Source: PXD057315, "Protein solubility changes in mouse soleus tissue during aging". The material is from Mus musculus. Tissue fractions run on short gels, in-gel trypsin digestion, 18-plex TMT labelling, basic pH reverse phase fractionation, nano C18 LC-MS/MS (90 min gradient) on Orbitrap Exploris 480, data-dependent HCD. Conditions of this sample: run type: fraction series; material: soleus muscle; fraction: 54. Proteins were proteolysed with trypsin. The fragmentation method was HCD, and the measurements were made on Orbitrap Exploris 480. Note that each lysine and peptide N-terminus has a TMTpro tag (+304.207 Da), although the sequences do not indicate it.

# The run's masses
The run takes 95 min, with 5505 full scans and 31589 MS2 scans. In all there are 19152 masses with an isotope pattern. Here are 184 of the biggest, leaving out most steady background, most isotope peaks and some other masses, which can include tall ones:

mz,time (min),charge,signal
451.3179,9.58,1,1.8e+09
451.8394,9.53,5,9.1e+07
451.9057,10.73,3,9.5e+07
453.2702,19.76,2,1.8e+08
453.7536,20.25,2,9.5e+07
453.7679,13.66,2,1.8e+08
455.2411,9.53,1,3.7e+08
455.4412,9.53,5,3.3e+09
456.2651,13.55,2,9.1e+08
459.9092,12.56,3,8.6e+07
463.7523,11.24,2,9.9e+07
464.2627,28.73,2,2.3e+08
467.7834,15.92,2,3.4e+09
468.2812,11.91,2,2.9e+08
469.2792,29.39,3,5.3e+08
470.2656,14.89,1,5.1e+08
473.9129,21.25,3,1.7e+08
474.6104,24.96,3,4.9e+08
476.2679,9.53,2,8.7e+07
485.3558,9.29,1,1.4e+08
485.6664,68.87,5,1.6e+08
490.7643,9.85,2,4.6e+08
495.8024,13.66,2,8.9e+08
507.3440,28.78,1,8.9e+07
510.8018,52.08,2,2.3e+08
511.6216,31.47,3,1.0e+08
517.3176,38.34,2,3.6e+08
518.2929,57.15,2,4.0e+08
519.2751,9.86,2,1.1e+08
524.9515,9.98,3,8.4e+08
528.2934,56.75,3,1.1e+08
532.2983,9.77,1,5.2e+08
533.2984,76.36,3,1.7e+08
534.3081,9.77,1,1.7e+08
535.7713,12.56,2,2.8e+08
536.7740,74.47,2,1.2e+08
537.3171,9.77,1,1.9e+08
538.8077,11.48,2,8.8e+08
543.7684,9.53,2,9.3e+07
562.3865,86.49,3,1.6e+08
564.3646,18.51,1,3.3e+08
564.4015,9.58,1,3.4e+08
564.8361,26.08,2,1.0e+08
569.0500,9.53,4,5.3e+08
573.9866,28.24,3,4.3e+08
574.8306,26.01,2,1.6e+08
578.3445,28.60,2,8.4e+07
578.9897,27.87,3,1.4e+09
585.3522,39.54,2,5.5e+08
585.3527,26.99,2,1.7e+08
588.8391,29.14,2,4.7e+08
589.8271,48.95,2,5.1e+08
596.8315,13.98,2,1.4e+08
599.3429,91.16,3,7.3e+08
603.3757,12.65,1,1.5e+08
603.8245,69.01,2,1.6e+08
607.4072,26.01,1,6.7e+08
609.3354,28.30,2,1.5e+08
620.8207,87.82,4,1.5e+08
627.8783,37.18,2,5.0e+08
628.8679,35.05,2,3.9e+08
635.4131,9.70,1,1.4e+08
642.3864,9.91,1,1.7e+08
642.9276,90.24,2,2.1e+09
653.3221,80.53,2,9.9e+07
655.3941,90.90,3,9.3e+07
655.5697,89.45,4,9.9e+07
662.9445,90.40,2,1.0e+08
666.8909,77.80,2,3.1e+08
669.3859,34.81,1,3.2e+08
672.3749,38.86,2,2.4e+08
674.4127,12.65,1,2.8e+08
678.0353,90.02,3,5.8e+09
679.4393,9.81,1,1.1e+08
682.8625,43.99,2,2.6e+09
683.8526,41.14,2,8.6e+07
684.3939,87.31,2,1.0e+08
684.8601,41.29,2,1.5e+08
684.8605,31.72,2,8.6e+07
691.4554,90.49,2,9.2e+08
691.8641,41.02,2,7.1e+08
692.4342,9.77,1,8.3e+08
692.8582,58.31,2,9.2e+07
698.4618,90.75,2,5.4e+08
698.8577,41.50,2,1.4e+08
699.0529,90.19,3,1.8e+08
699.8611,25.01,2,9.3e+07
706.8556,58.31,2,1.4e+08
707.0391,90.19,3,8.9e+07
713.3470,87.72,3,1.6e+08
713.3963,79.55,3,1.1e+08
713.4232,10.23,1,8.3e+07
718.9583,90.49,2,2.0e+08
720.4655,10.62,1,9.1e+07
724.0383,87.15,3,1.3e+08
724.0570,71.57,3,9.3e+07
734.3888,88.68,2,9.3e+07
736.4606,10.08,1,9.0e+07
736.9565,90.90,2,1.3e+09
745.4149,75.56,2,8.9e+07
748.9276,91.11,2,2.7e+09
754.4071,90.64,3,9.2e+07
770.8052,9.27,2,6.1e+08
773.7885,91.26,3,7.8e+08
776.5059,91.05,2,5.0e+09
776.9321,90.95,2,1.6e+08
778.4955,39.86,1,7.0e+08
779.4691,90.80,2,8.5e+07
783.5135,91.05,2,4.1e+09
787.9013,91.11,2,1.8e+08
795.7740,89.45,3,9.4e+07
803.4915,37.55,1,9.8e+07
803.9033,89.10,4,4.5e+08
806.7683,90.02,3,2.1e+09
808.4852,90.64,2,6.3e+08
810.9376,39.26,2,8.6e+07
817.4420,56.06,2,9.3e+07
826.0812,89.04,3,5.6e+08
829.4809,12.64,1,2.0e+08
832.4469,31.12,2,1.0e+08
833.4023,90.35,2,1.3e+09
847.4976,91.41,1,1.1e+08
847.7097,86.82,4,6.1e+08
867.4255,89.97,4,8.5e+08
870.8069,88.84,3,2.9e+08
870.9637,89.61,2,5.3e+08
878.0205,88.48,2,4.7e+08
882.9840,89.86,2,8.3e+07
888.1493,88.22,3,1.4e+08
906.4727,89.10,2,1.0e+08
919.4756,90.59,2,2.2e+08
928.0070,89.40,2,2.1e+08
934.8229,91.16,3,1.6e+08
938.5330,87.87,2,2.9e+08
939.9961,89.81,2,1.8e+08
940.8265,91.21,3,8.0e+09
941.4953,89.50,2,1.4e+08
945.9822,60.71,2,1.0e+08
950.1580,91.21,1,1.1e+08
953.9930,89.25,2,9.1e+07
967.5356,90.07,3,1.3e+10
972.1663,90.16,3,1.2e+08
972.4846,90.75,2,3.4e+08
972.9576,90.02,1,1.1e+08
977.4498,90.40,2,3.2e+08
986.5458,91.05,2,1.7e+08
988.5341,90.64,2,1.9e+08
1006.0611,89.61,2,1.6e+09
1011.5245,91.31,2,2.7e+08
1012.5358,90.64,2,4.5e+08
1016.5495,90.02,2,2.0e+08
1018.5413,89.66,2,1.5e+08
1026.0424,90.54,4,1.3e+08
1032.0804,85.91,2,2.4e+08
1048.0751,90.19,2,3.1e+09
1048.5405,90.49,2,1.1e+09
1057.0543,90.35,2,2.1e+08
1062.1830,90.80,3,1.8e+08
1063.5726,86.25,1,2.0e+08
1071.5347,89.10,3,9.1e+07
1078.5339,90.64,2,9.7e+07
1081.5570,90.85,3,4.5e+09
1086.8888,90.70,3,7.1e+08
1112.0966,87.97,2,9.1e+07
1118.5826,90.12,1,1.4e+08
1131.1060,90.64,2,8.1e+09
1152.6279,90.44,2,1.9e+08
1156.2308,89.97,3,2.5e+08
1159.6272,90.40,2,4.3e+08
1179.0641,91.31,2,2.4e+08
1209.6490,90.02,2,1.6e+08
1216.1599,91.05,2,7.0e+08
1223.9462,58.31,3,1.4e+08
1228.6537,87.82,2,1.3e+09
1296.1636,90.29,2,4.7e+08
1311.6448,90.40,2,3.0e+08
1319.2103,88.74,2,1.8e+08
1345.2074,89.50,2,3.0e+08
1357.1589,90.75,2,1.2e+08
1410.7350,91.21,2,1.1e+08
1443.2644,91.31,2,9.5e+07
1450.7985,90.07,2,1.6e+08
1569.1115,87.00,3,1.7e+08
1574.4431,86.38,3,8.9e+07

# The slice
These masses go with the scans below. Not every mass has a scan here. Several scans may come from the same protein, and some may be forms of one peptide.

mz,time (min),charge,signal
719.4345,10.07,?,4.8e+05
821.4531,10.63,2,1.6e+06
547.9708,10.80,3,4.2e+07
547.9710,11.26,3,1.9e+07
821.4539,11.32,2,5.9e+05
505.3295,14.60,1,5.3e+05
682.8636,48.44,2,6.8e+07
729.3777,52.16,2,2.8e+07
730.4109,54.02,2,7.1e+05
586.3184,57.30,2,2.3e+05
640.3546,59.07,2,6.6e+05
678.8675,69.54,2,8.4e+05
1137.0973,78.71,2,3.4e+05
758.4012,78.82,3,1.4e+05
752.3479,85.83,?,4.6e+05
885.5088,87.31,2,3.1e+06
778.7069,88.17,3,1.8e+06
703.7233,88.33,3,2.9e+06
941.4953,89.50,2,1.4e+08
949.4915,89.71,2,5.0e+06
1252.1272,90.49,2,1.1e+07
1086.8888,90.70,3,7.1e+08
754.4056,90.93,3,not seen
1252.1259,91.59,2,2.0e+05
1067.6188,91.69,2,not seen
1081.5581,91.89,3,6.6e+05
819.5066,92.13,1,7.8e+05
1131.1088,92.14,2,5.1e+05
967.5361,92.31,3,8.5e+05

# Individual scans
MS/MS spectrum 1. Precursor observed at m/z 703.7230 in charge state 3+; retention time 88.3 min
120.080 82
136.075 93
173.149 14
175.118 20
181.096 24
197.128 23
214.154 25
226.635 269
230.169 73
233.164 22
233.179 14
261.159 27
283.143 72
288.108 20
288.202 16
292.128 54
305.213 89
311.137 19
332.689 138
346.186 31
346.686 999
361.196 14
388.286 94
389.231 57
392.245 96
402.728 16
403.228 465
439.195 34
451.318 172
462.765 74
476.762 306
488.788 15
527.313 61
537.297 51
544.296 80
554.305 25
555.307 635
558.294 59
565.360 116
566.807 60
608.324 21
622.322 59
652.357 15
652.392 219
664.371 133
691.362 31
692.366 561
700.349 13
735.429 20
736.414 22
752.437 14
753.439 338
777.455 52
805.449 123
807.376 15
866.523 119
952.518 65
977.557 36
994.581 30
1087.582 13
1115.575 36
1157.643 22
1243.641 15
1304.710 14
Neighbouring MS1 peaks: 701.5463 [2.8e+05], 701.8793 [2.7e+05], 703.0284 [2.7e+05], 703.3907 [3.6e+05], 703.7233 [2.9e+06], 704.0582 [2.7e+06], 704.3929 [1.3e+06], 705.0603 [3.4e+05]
Matched peaks: 346.686 [b3^2]; 555.307 [b2]; 692.366 [b3]; 403.228 [b4^2]; 753.439 [y4]; 476.762 [b5^2]; 652.392 [y3]; 451.318 [y1]; 664.371 [a3]; 805.449 [b4]; 866.523 [y5]; 565.360 [y2]; 392.245 [b1]; 136.075 [immonium Y]; 305.213 [tag ion]; 120.080 [immonium F]; 283.143 [FY-28 internal]; 952.518 [b5]; 527.313 [a2]; 622.322 [b7^2]; 558.294 [b6^2]; 292.128 [YQ internal]; 777.455 [a4]; 537.297 [b2-18]; 1115.575 [b6]; 977.557 [y6-17]; 439.195 [FYQ internal]; 994.581 [y6]; 261.159 [IF internal]; 233.164 [IF-28 internal]; 736.414 [y4-17]; 1157.643 [y7]; 735.429 [y4-18]; 311.137 [FY internal]; 1243.641 [b7]; 488.788 [y6-18^2]; 1304.710 [y8]; 1087.582 [a6]
Possible peptides:
#1 SYHIFYQITSNK - secure

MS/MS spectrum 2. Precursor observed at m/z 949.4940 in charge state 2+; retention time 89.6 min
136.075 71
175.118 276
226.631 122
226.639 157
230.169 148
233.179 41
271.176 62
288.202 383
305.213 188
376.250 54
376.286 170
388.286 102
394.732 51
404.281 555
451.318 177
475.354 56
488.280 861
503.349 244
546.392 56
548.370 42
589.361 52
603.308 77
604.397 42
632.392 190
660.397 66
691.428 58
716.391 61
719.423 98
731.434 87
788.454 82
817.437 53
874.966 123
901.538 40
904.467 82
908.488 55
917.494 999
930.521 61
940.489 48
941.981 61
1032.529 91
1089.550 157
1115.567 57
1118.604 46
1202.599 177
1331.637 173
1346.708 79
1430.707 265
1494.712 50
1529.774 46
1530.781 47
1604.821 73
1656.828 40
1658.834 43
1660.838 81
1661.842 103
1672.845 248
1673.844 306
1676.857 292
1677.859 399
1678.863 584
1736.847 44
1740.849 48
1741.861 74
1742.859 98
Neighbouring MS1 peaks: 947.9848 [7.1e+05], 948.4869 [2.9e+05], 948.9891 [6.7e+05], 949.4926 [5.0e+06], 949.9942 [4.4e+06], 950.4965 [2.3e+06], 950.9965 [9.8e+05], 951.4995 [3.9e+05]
Matched peaks: 917.494 [precursor-64^2]; 488.280 [y4]; 404.281 [b1]; 288.202 [y2]; 175.118 [y1]; 1430.707 [y13-64]; 503.349 [b2]; 632.392 [b3]; 305.213 [tag ion]; 1202.599 [y11-64]; 1331.637 [y12-64]; 376.286 [a1]; 719.423 [b4]; 1032.529 [y9]; 904.467 [y8]; 1346.708 [b10-64]; 603.308 [y5]; 271.176 [y2-17]; 716.391 [y6]; 930.521 [b6-64]; 691.428 [a4]; 1115.567 [y10-64]; 475.354 [a2]; 817.437 [y7]; 1494.712 [y13]; 940.489 [precursor-18^2]; 1118.604 [b8-64]; 604.397 [a3]
Possible peptides:
#1 VVESM(ox)QSTLDAEIR - secure

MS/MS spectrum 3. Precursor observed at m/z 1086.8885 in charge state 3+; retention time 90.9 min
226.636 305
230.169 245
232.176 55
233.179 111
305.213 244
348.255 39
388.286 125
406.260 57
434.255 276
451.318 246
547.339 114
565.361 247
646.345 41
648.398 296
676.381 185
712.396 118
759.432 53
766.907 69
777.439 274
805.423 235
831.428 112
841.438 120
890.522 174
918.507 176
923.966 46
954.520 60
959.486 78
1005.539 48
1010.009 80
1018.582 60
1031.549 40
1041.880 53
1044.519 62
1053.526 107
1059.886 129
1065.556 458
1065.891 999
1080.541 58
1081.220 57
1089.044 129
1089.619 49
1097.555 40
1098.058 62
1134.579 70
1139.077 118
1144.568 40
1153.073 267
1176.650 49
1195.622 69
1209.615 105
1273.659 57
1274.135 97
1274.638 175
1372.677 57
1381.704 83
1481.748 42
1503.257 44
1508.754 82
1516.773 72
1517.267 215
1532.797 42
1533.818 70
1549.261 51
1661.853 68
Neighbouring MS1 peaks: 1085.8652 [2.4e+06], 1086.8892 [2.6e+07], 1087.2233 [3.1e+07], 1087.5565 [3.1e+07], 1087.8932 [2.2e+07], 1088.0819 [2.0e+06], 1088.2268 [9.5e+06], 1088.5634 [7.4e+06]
Matched peaks: 1065.556 [y6-17]; 648.398 [y3-64]; 434.255 [b1]; 777.439 [y4-64]; 1153.073 [b19^2]; 565.361 [y2]; 451.318 [y1]; 305.213 [tag ion]; 805.423 [b4]; 676.381 [b3]; 918.507 [b5]; 1274.638 [b21^2 isotope]; 890.522 [y5-64]; 1089.044 [b18^2]; 841.438 [y4]; 712.396 [y3]; 547.339 [b2]; 831.428 [b11^2]; 1053.526 [b17^2]; 1209.615 [b20^2]; 1274.135 [b21^2]; 1508.754 [y12-18]; 1010.009 [b16^2]; 959.486 [b15^2]; 1533.818 [y13-64]; 1134.579 [b7]; 766.907 [b10^2]; 1661.853 [b11]; 1044.519 [b17-18^2]; 954.520 [y5]; 1018.582 [y6-64]; 406.260 [a1]; 1273.659 [b8-17]; 1081.220 [precursor-17^3]; 1176.650 [y8-64]; 1089.619 [y7-64]; 1005.539 [b6]; 923.966 [b14^2]; 1532.797 [b10]; 1144.568 [b19-17^2]
Possible peptides:
#1 ELEEISERLEEAGGATSAQIEM(ox)NK - secure

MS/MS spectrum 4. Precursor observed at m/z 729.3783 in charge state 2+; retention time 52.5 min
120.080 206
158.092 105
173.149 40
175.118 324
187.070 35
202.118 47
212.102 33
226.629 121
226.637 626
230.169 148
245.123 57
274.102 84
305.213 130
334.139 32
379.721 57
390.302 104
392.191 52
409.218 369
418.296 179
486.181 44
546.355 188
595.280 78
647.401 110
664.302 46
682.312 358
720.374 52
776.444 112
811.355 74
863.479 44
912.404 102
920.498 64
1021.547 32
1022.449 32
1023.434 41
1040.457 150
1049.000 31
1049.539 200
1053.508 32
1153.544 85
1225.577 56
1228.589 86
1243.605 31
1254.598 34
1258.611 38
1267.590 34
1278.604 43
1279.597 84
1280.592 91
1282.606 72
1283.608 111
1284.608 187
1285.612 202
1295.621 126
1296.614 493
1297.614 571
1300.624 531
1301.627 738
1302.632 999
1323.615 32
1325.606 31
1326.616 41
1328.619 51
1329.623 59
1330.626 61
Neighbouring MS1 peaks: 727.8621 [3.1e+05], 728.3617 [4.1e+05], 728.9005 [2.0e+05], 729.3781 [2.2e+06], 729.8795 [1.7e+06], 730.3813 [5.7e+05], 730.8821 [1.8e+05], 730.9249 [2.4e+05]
Matched peaks: 409.218 [y3]; 682.312 [y6]; 175.118 [y1]; 120.080 [immonium F]; 1049.539 [b7]; 546.355 [b2]; 418.296 [b1]; 1040.457 [y9]; 305.213 [tag ion]; 776.444 [b4]; 647.401 [b3]; 158.092 [y1-17]; 390.302 [a1]; 912.404 [y8]; 274.102 [ESG internal]; 595.280 [y5]; 811.355 [y7]; 920.498 [b6]; 245.123 [y2-17]; 392.191 [y3-17]; 720.374 [precursor-18^2]; 664.302 [y6-18]; 863.479 [b5]; 1023.434 [y9-17]; 334.139 [GEF internal]; 1022.449 [y9-18]; 1021.547 [a7]
Possible peptides:
#1 LQTESGEFSR - secure

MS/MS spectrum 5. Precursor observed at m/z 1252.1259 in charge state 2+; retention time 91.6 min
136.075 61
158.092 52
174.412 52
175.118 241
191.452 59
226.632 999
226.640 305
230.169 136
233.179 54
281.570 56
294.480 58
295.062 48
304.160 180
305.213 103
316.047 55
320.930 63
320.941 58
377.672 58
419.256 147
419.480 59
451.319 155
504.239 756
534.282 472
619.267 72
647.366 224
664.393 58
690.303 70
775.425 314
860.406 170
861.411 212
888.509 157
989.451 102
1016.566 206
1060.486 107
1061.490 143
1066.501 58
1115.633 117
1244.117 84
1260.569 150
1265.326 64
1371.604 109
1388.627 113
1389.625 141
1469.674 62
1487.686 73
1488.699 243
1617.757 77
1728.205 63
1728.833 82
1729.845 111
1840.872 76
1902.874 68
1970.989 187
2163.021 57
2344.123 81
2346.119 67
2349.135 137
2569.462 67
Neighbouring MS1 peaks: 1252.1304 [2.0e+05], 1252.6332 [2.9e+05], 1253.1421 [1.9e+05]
Matched peaks: 504.239 [y4]; 534.282 [b2]; 775.425 [b4]; 175.118 [y1]; 647.366 [b3]; 1016.566 [b6]; 304.160 [y2]; 860.406 [y8]; 888.509 [b5]; 1260.569 [y12]; 419.256 [b1]; 1389.625 [y13 isotope]; 1115.633 [b7]; 1388.627 [y13]; 1729.845 [y16 isotope]; 1371.604 [y13-17]; 1060.486 [y10]; 305.213 [tag ion]; 989.451 [y9]; 1728.833 [y16]; 1487.686 [y14]; 619.267 [y5]; 690.303 [y6]; 1469.674 [y14-18]; 158.092 [y1-17]
Possible peptides:
#1 NDLQLQVQAEAEGLADAEER - secure

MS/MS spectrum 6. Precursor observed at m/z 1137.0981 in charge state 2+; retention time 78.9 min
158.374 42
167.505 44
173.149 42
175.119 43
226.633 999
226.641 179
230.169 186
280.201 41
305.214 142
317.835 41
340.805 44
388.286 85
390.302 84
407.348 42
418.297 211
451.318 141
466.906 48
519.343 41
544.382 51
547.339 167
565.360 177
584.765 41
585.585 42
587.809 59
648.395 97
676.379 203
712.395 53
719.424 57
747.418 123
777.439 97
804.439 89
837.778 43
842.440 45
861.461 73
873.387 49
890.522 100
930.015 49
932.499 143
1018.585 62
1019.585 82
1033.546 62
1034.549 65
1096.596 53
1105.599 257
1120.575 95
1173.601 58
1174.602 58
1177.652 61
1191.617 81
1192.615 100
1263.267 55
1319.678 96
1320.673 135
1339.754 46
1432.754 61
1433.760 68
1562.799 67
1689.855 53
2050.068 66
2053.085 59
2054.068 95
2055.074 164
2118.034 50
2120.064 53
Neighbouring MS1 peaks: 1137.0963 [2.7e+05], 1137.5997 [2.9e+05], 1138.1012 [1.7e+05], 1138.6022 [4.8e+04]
Compared with scan 3, the neutral mass is about 985.46 Da lighter. Recurring here: scan 3's y1, y2 and y3. Shifted by that mass: scan 3's b10 to 547.339 (b2 here), b11 to 676.379 (b3 here).
Matched peaks: 418.297 [b1]; 676.379 [b3]; 565.360 [y2]; 547.339 [b2]; 932.499 [b7]; 305.214 [tag ion]; 451.318 [y1]; 1320.673 [b11 isotope]; 747.418 [b4]; 1192.615 [b10 isotope]; 890.522 [y5-64]; 648.395 [y3-64]; 777.439 [y4-64]; 1319.678 [b11]; 1120.575 [b9]; 804.439 [b5]; 390.302 [a1]; 1191.617 [b10]; 861.461 [b6]; 1433.760 [b12 isotope]; 1034.549 [b8 isotope]; 1033.546 [b8]; 1018.585 [y6-64]; 1432.754 [b12]; 1174.602 [b10-18 isotope]; 1173.601 [b10-18]; 719.424 [a4]; 712.395 [y3]; 519.343 [a2]
Possible peptides:
#1 LEEAGGATSAQIEM(ox)NK - secure

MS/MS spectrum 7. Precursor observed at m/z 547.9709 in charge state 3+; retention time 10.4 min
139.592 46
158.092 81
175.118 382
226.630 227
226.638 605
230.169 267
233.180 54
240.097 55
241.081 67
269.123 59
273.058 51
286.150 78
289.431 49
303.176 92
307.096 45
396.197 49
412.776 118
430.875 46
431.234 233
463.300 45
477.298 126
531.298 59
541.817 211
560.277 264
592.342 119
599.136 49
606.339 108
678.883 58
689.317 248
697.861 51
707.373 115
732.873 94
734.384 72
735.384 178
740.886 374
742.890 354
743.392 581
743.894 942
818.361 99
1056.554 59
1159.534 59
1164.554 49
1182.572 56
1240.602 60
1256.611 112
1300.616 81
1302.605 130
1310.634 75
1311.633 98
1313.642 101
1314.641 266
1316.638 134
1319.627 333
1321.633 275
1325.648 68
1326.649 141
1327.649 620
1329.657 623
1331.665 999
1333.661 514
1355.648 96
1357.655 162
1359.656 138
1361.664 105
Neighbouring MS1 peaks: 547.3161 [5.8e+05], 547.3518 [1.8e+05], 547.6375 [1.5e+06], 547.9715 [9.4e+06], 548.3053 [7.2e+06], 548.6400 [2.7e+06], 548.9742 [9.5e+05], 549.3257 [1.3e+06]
Matched peaks: 175.118 [y1]; 560.277 [y4]; 689.317 [y5]; 431.234 [y3]; 541.817 [b4^2]; 477.298 [b3^2]; 412.776 [b2^2]; 606.339 [b5^2]; 818.361 [y6]; 303.176 [y2]; 158.092 [y1-17]; 286.150 [y2-17]
Possible peptides:
#1 SKEEEQQR - secure

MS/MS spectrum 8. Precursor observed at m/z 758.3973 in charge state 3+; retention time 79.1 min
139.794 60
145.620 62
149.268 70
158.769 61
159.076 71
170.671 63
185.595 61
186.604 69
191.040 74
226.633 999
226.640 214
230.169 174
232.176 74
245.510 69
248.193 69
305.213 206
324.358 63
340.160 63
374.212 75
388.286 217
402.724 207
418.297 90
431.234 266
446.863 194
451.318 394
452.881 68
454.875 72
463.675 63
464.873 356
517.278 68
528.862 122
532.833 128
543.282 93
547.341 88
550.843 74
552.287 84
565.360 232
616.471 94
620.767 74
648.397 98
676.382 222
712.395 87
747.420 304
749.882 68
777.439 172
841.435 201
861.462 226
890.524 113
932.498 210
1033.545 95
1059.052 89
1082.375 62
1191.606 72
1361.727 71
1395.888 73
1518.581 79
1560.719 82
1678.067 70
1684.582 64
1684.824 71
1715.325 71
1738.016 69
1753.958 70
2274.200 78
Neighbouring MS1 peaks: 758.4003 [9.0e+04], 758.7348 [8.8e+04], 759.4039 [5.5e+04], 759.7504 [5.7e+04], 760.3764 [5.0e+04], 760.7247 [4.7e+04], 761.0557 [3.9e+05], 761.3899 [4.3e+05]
The same neutral mass as scan 6, at another charge and at about the same time. The peaks in common include that scan's b4, b6, b7, b8, b10, y1, y2 and y3.
Matched peaks: 451.318 [y1]; 747.420 [b4]; 565.360 [y2]; 861.462 [b6]; 676.382 [b3]; 932.498 [b7]; 305.213 [tag ion]; 841.435 [y4]; 777.439 [y4-64]; 890.524 [y5-64]; 648.397 [y3-64]; 1033.545 [b8]; 418.297 [b1]; 547.341 [b2]; 712.395 [y3]; 1191.606 [b10]
Possible peptides:
#1 LEEAGGATSAQIEM(ox)NK - secure

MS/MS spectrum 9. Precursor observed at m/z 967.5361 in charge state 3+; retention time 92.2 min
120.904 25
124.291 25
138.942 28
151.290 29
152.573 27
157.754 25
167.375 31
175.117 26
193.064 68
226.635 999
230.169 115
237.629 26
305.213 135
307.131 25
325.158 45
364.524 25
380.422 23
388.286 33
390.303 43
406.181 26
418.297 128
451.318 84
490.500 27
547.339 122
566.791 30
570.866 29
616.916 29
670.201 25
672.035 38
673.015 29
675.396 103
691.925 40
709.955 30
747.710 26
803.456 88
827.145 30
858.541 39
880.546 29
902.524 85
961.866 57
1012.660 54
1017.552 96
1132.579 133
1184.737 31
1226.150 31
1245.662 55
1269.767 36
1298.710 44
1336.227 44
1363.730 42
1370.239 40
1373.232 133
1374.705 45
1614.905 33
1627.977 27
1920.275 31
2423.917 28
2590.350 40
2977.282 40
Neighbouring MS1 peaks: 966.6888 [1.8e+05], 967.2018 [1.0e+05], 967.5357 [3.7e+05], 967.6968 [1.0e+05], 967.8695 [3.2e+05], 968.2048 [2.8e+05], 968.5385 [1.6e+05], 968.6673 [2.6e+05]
Matched peaks: 305.213 [tag ion]; 1132.579 [b7]; 418.297 [b1]; 547.339 [b2]; 675.396 [b3]; 1017.552 [b6]; 803.456 [b4]; 902.524 [b5]; 451.318 [y1]; 961.866 [precursor-17^3]; 1245.662 [b8]; 1012.660 [y3]; 1374.705 [b9]; 390.303 [a1]; 691.925 [y6^2]; 1269.767 [y5]; 570.866 [y4^2]
Possible peptides:
#1 LEQQVDDLEGSLEQEKK - secure

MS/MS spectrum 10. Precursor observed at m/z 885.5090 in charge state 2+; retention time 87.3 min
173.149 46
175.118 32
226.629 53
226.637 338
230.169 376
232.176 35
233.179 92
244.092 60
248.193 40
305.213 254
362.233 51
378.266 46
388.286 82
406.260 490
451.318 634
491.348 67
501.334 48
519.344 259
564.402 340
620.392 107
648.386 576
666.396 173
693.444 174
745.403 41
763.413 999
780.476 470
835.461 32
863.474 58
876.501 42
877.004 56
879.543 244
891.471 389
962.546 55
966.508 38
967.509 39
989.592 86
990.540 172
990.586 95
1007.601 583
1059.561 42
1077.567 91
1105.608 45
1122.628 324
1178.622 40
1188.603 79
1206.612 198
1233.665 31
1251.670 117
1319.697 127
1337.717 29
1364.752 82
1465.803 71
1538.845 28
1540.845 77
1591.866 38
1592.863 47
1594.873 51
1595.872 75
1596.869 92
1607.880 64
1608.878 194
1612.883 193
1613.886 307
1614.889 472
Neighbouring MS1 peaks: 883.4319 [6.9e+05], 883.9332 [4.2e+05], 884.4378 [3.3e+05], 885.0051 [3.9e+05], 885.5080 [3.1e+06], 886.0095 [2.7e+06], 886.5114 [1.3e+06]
Matched peaks: 763.413 [b4]; 451.318 [y1]; 1007.601 [y6]; 648.386 [b3]; 406.260 [b1]; 780.476 [y4]; 891.471 [b5]; 564.402 [y2]; 1122.628 [y7]; 519.344 [b2]; 305.213 [tag ion]; 879.543 [y5]; 1206.612 [b8]; 693.444 [y3]; 990.540 [b6]; 1319.697 [b9]; 1251.670 [y8]; 620.392 [a3]; 990.586 [y6-18 isotope]; 1077.567 [b7]; 989.592 [y6-18]; 1364.752 [y9]; 1188.603 [b8-18]; 491.348 [a2]; 244.092 [DQ internal]; 863.474 [a5]; 877.004 [precursor-18^2 isotope]; 962.546 [a6]; 501.334 [b2-18]; 378.266 [a1]; 1105.608 [y7-17]; 876.501 [precursor-18^2]; 1059.561 [b7-18]; 745.403 [b4-18]; 1178.622 [a8]; 1233.665 [y8-18]
Possible peptides:
#1 TLEDQVSELK - secure

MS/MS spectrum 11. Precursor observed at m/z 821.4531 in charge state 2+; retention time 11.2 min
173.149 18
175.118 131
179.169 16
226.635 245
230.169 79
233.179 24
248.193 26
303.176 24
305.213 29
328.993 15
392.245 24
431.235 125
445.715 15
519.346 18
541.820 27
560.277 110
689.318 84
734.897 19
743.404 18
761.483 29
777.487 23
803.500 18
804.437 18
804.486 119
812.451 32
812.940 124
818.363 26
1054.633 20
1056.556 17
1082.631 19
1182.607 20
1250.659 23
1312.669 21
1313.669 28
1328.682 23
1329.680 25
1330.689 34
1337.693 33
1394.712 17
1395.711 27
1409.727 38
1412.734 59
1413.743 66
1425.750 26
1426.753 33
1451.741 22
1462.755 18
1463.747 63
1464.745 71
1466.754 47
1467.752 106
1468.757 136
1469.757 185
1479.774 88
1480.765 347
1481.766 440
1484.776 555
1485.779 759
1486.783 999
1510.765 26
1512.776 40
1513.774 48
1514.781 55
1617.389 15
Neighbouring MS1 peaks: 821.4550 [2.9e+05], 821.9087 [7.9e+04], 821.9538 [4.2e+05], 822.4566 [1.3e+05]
The same neutral mass as scan 7, in a different charge state. Recurring here: that scan's b4^2, y1, y2, y3, y4, y5 and y6.
Matched peaks: 175.118 [y1]; 431.235 [y3]; 812.940 [precursor-17^2]; 560.277 [y4]; 689.318 [y5]; 812.451 [precursor-18^2]; 305.213 [tag ion]; 541.820 [b4^2]; 818.363 [y6]; 392.245 [b1]; 303.176 [y2]; 1250.659 [y7]; 1054.633 [a4]; 1082.631 [b4]
Possible peptides:
#1 SKEEEQQR - probable

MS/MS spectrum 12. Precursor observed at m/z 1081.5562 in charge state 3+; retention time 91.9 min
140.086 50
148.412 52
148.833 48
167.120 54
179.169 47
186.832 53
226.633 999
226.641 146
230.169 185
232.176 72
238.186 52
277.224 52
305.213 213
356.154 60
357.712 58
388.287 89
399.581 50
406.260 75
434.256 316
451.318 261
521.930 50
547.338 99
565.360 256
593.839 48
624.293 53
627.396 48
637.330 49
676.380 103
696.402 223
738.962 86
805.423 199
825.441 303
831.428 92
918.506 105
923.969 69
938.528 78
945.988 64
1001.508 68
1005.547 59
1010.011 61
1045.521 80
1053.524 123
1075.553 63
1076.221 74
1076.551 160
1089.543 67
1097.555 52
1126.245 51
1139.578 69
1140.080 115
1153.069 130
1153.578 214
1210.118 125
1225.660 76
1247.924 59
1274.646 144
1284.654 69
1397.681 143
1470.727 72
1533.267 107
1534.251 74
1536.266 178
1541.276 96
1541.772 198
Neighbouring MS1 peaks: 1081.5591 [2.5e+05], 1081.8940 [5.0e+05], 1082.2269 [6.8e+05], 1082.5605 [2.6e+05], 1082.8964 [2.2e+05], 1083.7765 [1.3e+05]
Compared with scan 3, the neutral mass is about 16.00 Da lighter. The peaks in common include scan 3's b6, b11^2, b14^2, b16^2, b17^2, b19^2, y1 and y2. Shifted by that mass: that scan's y3 to 696.402, y4 to 825.441, y5 to 938.528.
Matched peaks: 434.256 [b1]; 825.441 [y4]; 451.318 [y1]; 565.360 [y2]; 696.402 [y3]; 1153.578 [b19^2 isotope]; 305.213 [tag ion]; 805.423 [b4]; 1153.069 [b19^2]; 1053.524 [b17^2]; 918.506 [b5]; 676.380 [b3]; 547.338 [b2]; 831.428 [b11^2]; 938.528 [y5]; 406.260 [a1]; 923.969 [b14^2]; 1075.553 [precursor-18^3]; 1010.011 [b16^2]; 1005.547 [b6]; 637.330 [b8-17^2]
Possible peptides:
#1 ELEEISERLEEAGGATSAQIEMNK - secure

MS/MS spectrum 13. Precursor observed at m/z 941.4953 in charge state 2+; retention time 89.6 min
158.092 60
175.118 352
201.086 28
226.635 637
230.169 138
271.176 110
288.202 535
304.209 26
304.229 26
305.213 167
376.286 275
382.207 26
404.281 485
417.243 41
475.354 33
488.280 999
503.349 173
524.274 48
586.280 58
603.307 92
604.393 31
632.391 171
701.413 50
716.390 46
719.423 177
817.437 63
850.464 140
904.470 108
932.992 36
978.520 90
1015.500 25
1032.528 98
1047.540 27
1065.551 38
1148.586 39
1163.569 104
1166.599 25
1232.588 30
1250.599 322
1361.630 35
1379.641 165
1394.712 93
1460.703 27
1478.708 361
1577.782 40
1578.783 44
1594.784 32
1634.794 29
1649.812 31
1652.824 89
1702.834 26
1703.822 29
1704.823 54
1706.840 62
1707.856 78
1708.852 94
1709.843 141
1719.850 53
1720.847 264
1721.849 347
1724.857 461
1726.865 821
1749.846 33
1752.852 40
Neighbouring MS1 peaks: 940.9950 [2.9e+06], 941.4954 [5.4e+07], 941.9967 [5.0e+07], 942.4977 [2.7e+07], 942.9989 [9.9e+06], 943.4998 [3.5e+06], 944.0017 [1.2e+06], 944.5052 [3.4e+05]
Compared with scan 2, the neutral mass is about 16.00 Da lighter. The peaks in common include scan 2's y1, y2, y4, y5, y6, y7, y8 and y9. Shifted by that mass: that scan's y13 to 1478.708.
Matched peaks: 488.280 [y4]; 288.202 [y2]; 404.281 [b1]; 1478.708 [y13]; 175.118 [y1]; 1250.599 [y11]; 376.286 [a1]; 719.423 [b4]; 503.349 [b2]; 632.391 [b3]; 305.213 [tag ion]; 1379.641 [y12]; 850.464 [b5]; 271.176 [y2-17]; 904.470 [y8]; 1163.569 [y10]; 1032.528 [y9]; 1394.712 [b10]; 603.307 [y5]; 978.520 [b6]; 817.437 [y7]; 158.092 [y1-17]; 586.280 [y5-17]; 701.413 [b4-18]; 716.390 [y6]; 417.243 [y3]; 1148.586 [b8-18]; 1065.551 [b7]; 1361.630 [y12-18]; 475.354 [a2]; 1594.784 [b12]; 604.393 [a3]; 1232.588 [y11-18]; 201.086 [AE internal]; 1460.703 [y13-18]; 1047.540 [b7-18]; 1015.500 [y9-17]; 1166.599 [b8]
Possible peptides:
#1 VVESMQSTLDAEIR - secure

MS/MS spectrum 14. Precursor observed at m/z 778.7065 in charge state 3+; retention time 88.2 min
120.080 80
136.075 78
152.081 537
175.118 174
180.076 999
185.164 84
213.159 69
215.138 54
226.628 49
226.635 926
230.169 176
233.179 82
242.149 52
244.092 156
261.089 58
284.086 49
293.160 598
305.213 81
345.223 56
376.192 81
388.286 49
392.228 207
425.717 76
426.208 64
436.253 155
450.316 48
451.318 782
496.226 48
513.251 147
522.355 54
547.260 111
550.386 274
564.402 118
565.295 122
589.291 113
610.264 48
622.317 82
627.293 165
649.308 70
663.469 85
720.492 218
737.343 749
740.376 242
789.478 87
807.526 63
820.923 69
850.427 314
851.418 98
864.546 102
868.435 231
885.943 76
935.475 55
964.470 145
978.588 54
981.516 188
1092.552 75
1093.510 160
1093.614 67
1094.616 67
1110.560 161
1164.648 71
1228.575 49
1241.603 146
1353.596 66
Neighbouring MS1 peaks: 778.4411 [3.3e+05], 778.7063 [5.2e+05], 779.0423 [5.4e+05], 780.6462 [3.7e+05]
Matched peaks: 737.343 [b4]; 850.427 [b5]; 740.376 [y6]; 868.435 [y7]; 981.516 [y8]; 175.118 [y1]; 627.293 [y5]; 1110.560 [y9]; 1093.510 [b7]; 436.253 [b1]; 513.251 [y4]; 1241.603 [y10]; 964.470 [b6]; 565.295 [b2]; 622.317 [b3]; 305.213 [tag ion]; 376.192 [y3]; 425.717 [y7-18^2]; 1092.552 [y9-18]; 1353.596 [b9]; 426.208 [y7-17^2]; 610.264 [y5-17]; 496.226 [y4-17]
Possible peptides:
#1 MEGDLNEMEIQLNHSNR - secure

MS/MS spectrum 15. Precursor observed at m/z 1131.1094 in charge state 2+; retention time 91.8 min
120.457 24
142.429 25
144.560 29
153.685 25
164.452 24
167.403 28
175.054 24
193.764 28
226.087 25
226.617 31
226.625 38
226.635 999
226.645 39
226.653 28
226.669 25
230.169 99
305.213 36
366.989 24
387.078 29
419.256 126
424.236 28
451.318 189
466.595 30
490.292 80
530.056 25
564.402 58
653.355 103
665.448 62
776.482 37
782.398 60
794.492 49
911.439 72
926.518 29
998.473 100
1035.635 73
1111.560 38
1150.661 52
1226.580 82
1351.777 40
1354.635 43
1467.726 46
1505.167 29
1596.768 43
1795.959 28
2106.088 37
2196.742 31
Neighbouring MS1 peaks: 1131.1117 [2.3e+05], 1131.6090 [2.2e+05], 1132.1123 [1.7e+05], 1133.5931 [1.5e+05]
Matched peaks: 451.318 [y1]; 419.256 [b1]; 653.355 [b3]; 998.473 [b6]; 1226.580 [b8]; 490.292 [b2]; 1035.635 [y6]; 911.439 [b5]; 665.448 [y3]; 782.398 [b4]; 564.402 [y2]; 1150.661 [y7]; 794.492 [y4]; 1467.726 [b10]; 1596.768 [b11]; 1354.635 [b9]; 1111.560 [b7]; 776.482 [y4-18]; 305.213 [tag ion]
Possible peptides:
#1 NAYEESLDQLETLK - secure

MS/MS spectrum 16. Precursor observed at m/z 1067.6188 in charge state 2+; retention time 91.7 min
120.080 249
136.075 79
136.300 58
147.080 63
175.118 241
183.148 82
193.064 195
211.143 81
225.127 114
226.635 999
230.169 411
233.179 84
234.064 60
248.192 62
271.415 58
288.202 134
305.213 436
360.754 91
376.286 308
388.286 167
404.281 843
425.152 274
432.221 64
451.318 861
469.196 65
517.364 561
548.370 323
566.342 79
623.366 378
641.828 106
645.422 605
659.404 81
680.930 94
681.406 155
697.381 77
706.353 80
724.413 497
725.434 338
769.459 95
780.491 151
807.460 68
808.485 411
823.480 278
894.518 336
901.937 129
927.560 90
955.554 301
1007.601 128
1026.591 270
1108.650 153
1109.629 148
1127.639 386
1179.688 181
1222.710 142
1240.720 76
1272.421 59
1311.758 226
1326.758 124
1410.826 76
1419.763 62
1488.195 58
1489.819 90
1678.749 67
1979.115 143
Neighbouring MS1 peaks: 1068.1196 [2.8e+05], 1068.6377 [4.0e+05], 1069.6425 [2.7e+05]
Matched peaks: 451.318 [y1]; 404.281 [b1]; 645.422 [b3]; 517.364 [b2]; 724.413 [y4]; 305.213 [tag ion]; 808.485 [b4]; 1127.639 [b7]; 623.366 [y3]; 894.518 [y6]; 376.286 [a1]; 955.554 [b5]; 823.480 [y5]; 1026.591 [b6]; 120.080 [immonium F]; 1311.758 [b9]; 1179.688 [y9]; 1108.650 [y8]; 780.491 [a4]; 1109.629 [b7-18]; 1222.710 [b8-18]; 1007.601 [y7]; 1326.758 [y10]; 927.560 [a5]; 1489.819 [y11]; 136.075 [immonium Y]; 566.342 [y2]; 1240.720 [b8]; 1410.826 [b10]
Possible peptides:
#1 VIQYFATIAVTGDK - secure

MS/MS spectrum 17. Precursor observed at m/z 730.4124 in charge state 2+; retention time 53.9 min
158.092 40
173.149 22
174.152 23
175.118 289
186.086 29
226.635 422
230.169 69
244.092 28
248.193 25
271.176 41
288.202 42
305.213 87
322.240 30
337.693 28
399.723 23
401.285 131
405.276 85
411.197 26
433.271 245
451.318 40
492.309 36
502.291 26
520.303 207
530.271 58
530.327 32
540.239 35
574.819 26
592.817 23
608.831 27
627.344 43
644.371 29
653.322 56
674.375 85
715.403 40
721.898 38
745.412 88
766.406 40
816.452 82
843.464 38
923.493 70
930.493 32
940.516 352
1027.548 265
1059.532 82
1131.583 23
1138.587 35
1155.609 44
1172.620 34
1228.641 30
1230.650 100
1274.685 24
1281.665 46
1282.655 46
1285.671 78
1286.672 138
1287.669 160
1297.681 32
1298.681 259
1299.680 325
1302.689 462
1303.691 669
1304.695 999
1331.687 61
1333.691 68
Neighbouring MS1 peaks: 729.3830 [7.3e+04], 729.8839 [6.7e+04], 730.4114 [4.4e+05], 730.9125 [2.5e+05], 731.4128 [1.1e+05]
Matched peaks: 940.516 [y9]; 175.118 [y1]; 1027.548 [y10]; 433.271 [b1]; 520.303 [b2]; 401.285 [y3]; 745.412 [b5]; 305.213 [tag ion]; 674.375 [b4]; 405.276 [a1]; 816.452 [b6]; 1059.532 [b8]; 923.493 [y9-17]; 627.344 [y5-17]; 288.202 [y2]; 271.176 [y2-17]; 715.403 [y6]; 158.092 [y1-17]; 721.898 [precursor-17^2]; 843.464 [y8]; 492.309 [a2]; 540.239 [PGAANE internal]; 1172.620 [b9]; 930.493 [b7]; 530.327 [y4]; 644.371 [y5]; 411.197 [PGAAN internal]; 502.291 [b2-18]
Possible peptides:
#1 QSPGAANELLR - secure

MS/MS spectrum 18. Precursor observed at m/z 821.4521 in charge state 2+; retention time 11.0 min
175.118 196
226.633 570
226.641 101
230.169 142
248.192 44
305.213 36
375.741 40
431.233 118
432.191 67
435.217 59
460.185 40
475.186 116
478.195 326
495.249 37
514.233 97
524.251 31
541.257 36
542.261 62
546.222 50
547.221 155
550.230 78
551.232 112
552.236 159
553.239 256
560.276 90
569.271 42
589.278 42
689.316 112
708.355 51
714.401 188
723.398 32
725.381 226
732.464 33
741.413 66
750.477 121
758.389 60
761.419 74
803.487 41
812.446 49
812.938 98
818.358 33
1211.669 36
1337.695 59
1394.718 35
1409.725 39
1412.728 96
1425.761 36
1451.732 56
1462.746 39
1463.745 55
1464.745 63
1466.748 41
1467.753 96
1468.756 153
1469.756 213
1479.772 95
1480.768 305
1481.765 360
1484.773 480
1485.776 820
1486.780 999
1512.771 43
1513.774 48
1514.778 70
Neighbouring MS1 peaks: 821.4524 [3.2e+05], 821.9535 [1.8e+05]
Same neutral mass as scan 7, at another charge. Recurring here: that scan's y1, y3, y4, y5 and y6.
Matched peaks: 175.118 [y1]; 431.233 [y3]; 689.316 [y5]; 812.938 [precursor-17^2]; 560.276 [y4]; 542.261 [y4-18]; 812.446 [precursor-18^2]; 1211.669 [b5]; 305.213 [tag ion]; 818.358 [y6]
Possible peptides:
#1 SKEEEQQR - probable

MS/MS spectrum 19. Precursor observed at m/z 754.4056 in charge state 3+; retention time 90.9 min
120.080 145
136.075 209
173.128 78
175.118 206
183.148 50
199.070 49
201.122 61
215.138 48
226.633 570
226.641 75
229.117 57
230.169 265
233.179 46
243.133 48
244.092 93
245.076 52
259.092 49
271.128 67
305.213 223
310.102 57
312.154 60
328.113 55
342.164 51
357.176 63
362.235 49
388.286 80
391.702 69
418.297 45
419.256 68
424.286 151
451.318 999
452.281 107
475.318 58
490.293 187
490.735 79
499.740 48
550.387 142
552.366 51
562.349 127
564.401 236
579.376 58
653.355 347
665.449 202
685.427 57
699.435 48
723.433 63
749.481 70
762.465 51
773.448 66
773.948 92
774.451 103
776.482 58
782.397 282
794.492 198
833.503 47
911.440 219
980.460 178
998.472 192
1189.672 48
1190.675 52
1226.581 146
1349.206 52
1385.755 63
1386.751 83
The same neutral mass as scan 15, at another charge. Recurring here: that scan's b4, b5, b6, b8, y1, y2, y3 and y4.
Matched peaks: 451.318 [y1]; 653.355 [b3]; 782.397 [b4]; 564.401 [y2]; 305.213 [tag ion]; 911.440 [b5]; 136.075 [immonium Y]; 665.449 [y3]; 794.492 [y4]; 998.472 [b6]; 490.293 [b2]; 980.460 [b6-18]; 1226.581 [b8]; 244.092 [DQ internal]; 173.128 [SL-28 internal]; 419.256 [b1]; 357.176 [LDQ internal]; 201.122 [SL internal]; 776.482 [y4-18]; 229.117 [LD internal]; 259.092 [EE internal]; 243.133 [LE internal]; 215.138 [TL internal]
Possible peptides:
#1 NAYEESLDQLETLK - secure

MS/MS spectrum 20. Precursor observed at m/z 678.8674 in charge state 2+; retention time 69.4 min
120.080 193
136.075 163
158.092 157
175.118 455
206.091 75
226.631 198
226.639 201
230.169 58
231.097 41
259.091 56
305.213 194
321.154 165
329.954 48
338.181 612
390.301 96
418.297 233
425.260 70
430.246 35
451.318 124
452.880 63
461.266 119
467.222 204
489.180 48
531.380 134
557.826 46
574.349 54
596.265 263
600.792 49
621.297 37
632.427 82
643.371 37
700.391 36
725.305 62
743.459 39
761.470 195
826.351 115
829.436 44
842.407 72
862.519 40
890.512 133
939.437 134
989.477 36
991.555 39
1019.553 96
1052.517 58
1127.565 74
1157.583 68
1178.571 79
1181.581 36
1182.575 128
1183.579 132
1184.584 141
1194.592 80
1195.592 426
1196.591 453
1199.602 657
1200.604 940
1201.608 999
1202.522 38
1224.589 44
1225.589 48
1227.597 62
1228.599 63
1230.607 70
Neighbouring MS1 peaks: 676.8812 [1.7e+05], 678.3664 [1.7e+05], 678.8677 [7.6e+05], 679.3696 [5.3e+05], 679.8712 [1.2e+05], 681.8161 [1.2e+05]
Matched peaks: 338.181 [y2]; 175.118 [y1]; 596.265 [y4]; 418.297 [b1]; 467.222 [y3]; 761.470 [b4]; 305.213 [tag ion]; 321.154 [y2-17]; 136.075 [immonium Y]; 158.092 [y1-17]; 531.380 [b2]; 939.437 [y7]; 890.512 [b5]; 826.351 [y6]; 390.301 [a1]; 1019.553 [b6]; 632.427 [b3]; 725.305 [y5]; 489.180 [TEEE internal]; 862.519 [a5]; 991.555 [a6]; 743.459 [b4-18]
Possible peptides:
#1 LLTEEEYR - secure

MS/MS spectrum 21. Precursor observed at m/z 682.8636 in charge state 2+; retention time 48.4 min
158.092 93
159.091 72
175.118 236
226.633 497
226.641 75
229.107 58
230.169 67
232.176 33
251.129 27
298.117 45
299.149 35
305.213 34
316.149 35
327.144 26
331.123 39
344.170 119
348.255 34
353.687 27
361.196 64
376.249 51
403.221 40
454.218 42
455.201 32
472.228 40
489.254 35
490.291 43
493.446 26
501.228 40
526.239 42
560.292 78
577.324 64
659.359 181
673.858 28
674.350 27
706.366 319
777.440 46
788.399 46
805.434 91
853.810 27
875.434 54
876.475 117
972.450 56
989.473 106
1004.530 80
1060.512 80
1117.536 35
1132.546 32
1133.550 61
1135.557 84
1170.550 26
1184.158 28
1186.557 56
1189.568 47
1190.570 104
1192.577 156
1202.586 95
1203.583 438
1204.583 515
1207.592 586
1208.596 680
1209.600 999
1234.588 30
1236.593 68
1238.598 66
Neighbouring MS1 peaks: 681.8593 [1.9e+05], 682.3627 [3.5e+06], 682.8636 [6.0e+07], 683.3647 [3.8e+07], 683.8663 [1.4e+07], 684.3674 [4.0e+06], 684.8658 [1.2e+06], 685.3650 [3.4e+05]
Matched peaks: 706.366 [b4]; 175.118 [y1]; 659.359 [y5]; 344.170 [y2-17]; 876.475 [b6]; 989.473 [y8]; 158.092 [y1-17]; 805.434 [b5]; 1004.530 [b7]; 560.292 [y4]; 159.091 [immonium W]; 577.324 [b3]; 361.196 [y2]; 972.450 [y8-17]; 875.434 [y7]; 376.249 [b1]; 788.399 [y6]; 777.440 [a5]; 490.291 [b2]; 472.228 [y3-17]; 331.123 [NSE internal]; 316.149 [SEV internal]; 489.254 [y3]; 348.255 [a1]; 305.213 [tag ion]; 673.858 [precursor-18^2]; 674.350 [precursor-17^2]
Possible peptides:
#1 ANSEVAQWR - secure

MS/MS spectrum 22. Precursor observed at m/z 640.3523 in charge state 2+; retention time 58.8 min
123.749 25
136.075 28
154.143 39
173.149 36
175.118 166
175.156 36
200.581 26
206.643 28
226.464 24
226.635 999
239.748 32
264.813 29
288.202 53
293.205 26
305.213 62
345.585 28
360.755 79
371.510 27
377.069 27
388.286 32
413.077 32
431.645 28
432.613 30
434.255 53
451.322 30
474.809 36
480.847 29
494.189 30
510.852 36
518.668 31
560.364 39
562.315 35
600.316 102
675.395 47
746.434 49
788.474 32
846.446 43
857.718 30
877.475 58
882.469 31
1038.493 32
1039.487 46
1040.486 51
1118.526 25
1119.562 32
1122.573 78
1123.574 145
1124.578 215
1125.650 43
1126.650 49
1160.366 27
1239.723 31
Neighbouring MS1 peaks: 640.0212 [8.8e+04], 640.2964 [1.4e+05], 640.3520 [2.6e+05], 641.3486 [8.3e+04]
Matched peaks: 175.118 [y1]; 305.213 [tag ion]; 877.475 [b5]; 434.255 [b1]; 746.434 [b4]; 675.395 [b3]; 846.446 [y7]; 562.315 [b2]
Possible peptides:
#1 EQLAMVER - favoured

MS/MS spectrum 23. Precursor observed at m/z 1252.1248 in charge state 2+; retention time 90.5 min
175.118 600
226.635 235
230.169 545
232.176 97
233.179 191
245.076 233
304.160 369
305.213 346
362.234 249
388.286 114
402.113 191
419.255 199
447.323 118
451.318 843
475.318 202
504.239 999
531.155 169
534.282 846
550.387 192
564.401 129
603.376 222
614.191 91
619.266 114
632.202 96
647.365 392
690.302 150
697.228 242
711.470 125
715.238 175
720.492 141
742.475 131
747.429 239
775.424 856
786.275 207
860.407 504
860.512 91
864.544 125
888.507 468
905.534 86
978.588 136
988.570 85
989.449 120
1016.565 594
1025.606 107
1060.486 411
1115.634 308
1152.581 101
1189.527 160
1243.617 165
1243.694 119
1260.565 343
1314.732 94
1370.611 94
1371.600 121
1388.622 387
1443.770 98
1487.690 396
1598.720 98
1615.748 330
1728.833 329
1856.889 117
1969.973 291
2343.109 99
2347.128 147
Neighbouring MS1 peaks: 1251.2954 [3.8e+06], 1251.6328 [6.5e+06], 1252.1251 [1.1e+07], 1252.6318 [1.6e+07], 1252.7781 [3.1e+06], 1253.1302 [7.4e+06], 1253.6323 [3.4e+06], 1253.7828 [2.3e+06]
The same precursor as scan 5. The peaks in common include scan 5's y6, y8, y9, y10, y12, y13, y14 and y16.
Matched peaks: 504.239 [y4]; 775.424 [b4]; 534.282 [b2]; 175.118 [y1]; 1016.565 [b6]; 860.407 [y8]; 888.507 [b5]; 1060.486 [y10]; 1487.690 [y14]; 647.365 [b3]; 1388.622 [y13]; 304.160 [y2]; 305.213 [tag ion]; 1260.565 [y12]; 1615.748 [y15]; 1728.833 [y16]; 1115.634 [b7]; 1969.973 [y18]; 747.429 [a4]; 419.255 [b1]; 1243.617 [precursor-17^2]; 1189.527 [y11]; 690.302 [y6]; 1371.600 [y13-17]; 989.449 [y9]; 1243.694 [b8]; 1856.889 [y17]; 619.266 [y5]; 1598.720 [y15-17]; 1443.770 [b10]; 1370.611 [y13-18]; 1314.732 [b9]; 860.512 [a5]; 988.570 [a6]
Possible peptides:
#1 NDLQLQVQAEAEGLADAEER - secure

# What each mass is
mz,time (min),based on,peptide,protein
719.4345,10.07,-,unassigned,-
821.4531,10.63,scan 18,SKEEEQQR,Myh2 (or a close relative)
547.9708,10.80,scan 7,SKEEEQQR,Myh2 (or a close relative)
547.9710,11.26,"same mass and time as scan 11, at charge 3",SKEEEQQR,Myh2 (or a close relative)
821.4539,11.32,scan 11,SKEEEQQR,Myh2 (or a close relative)
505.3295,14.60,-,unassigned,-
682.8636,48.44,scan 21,ANSEVAQWR,Myh2 (or a close relative)
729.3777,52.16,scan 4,LQTESGEFSR,Myh2
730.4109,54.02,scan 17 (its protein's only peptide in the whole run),QSPGAANELLR,Nbas (rests on one peptide)
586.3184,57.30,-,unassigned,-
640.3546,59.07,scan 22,EQLAMVER (uncertain),"Myh2 (or a close relative), if the peptide is right"
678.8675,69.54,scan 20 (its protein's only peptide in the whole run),LLTEEEYR,Nemp1 (rests on one peptide)
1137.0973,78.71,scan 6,LEEAGGATSAQIEM(ox)NK,Myh2 (or a close relative)
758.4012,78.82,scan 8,LEEAGGATSAQIEM(ox)NK,Myh2 (or a close relative)
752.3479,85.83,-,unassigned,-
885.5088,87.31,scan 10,TLEDQVSELK,Myh2 (or a close relative)
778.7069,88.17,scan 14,MEGDLNEMEIQLNHSNR,Myh2 (or a close relative)
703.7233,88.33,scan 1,SYHIFYQITSNK,Myh2 (or a close relative)
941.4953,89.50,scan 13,VVESMQSTLDAEIR,Myh2 (or a close relative)
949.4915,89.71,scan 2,VVESM(ox)QSTLDAEIR,Myh2 (or a close relative)
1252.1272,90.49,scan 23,NDLQLQVQAEAEGLADAEER,Myh2
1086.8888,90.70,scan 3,ELEEISERLEEAGGATSAQIEM(ox)NK,Myh2 (or a close relative)
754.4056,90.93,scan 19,NAYEESLDQLETLK,Myh2 (or a close relative)
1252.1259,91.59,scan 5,NDLQLQVQAEAEGLADAEER,Myh2
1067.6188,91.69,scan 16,VIQYFATIAVTGDK,Myh2 (or a close relative)
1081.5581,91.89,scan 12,ELEEISERLEEAGGATSAQIEMNK,Myh2 (or a close relative)
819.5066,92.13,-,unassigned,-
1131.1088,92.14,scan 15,NAYEESLDQLETLK,Myh2 (or a close relative)
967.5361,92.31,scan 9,LEQQVDDLEGSLEQEKK,Myh2 (or a close relative)

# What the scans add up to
- Scans 1, 2, 3, 4, 5, 6, 7, 8, 9, 10, 11, 12, 13, 14, 15, 16, 18, 19, 21 and 23: 13 peptides of Myosin-2 (Myh2, G3UW82). These scans cover residues 192-205, 285-296, 892-911, 1034-1050, 1149-1172, 1258-1275, 1287-1296, 1371-1379, 1493-1506, 1600-1613 and 1625-1641 of its 1942 residues. 11 of the peptides could also come from a close relative. Scan 22 may belong here too.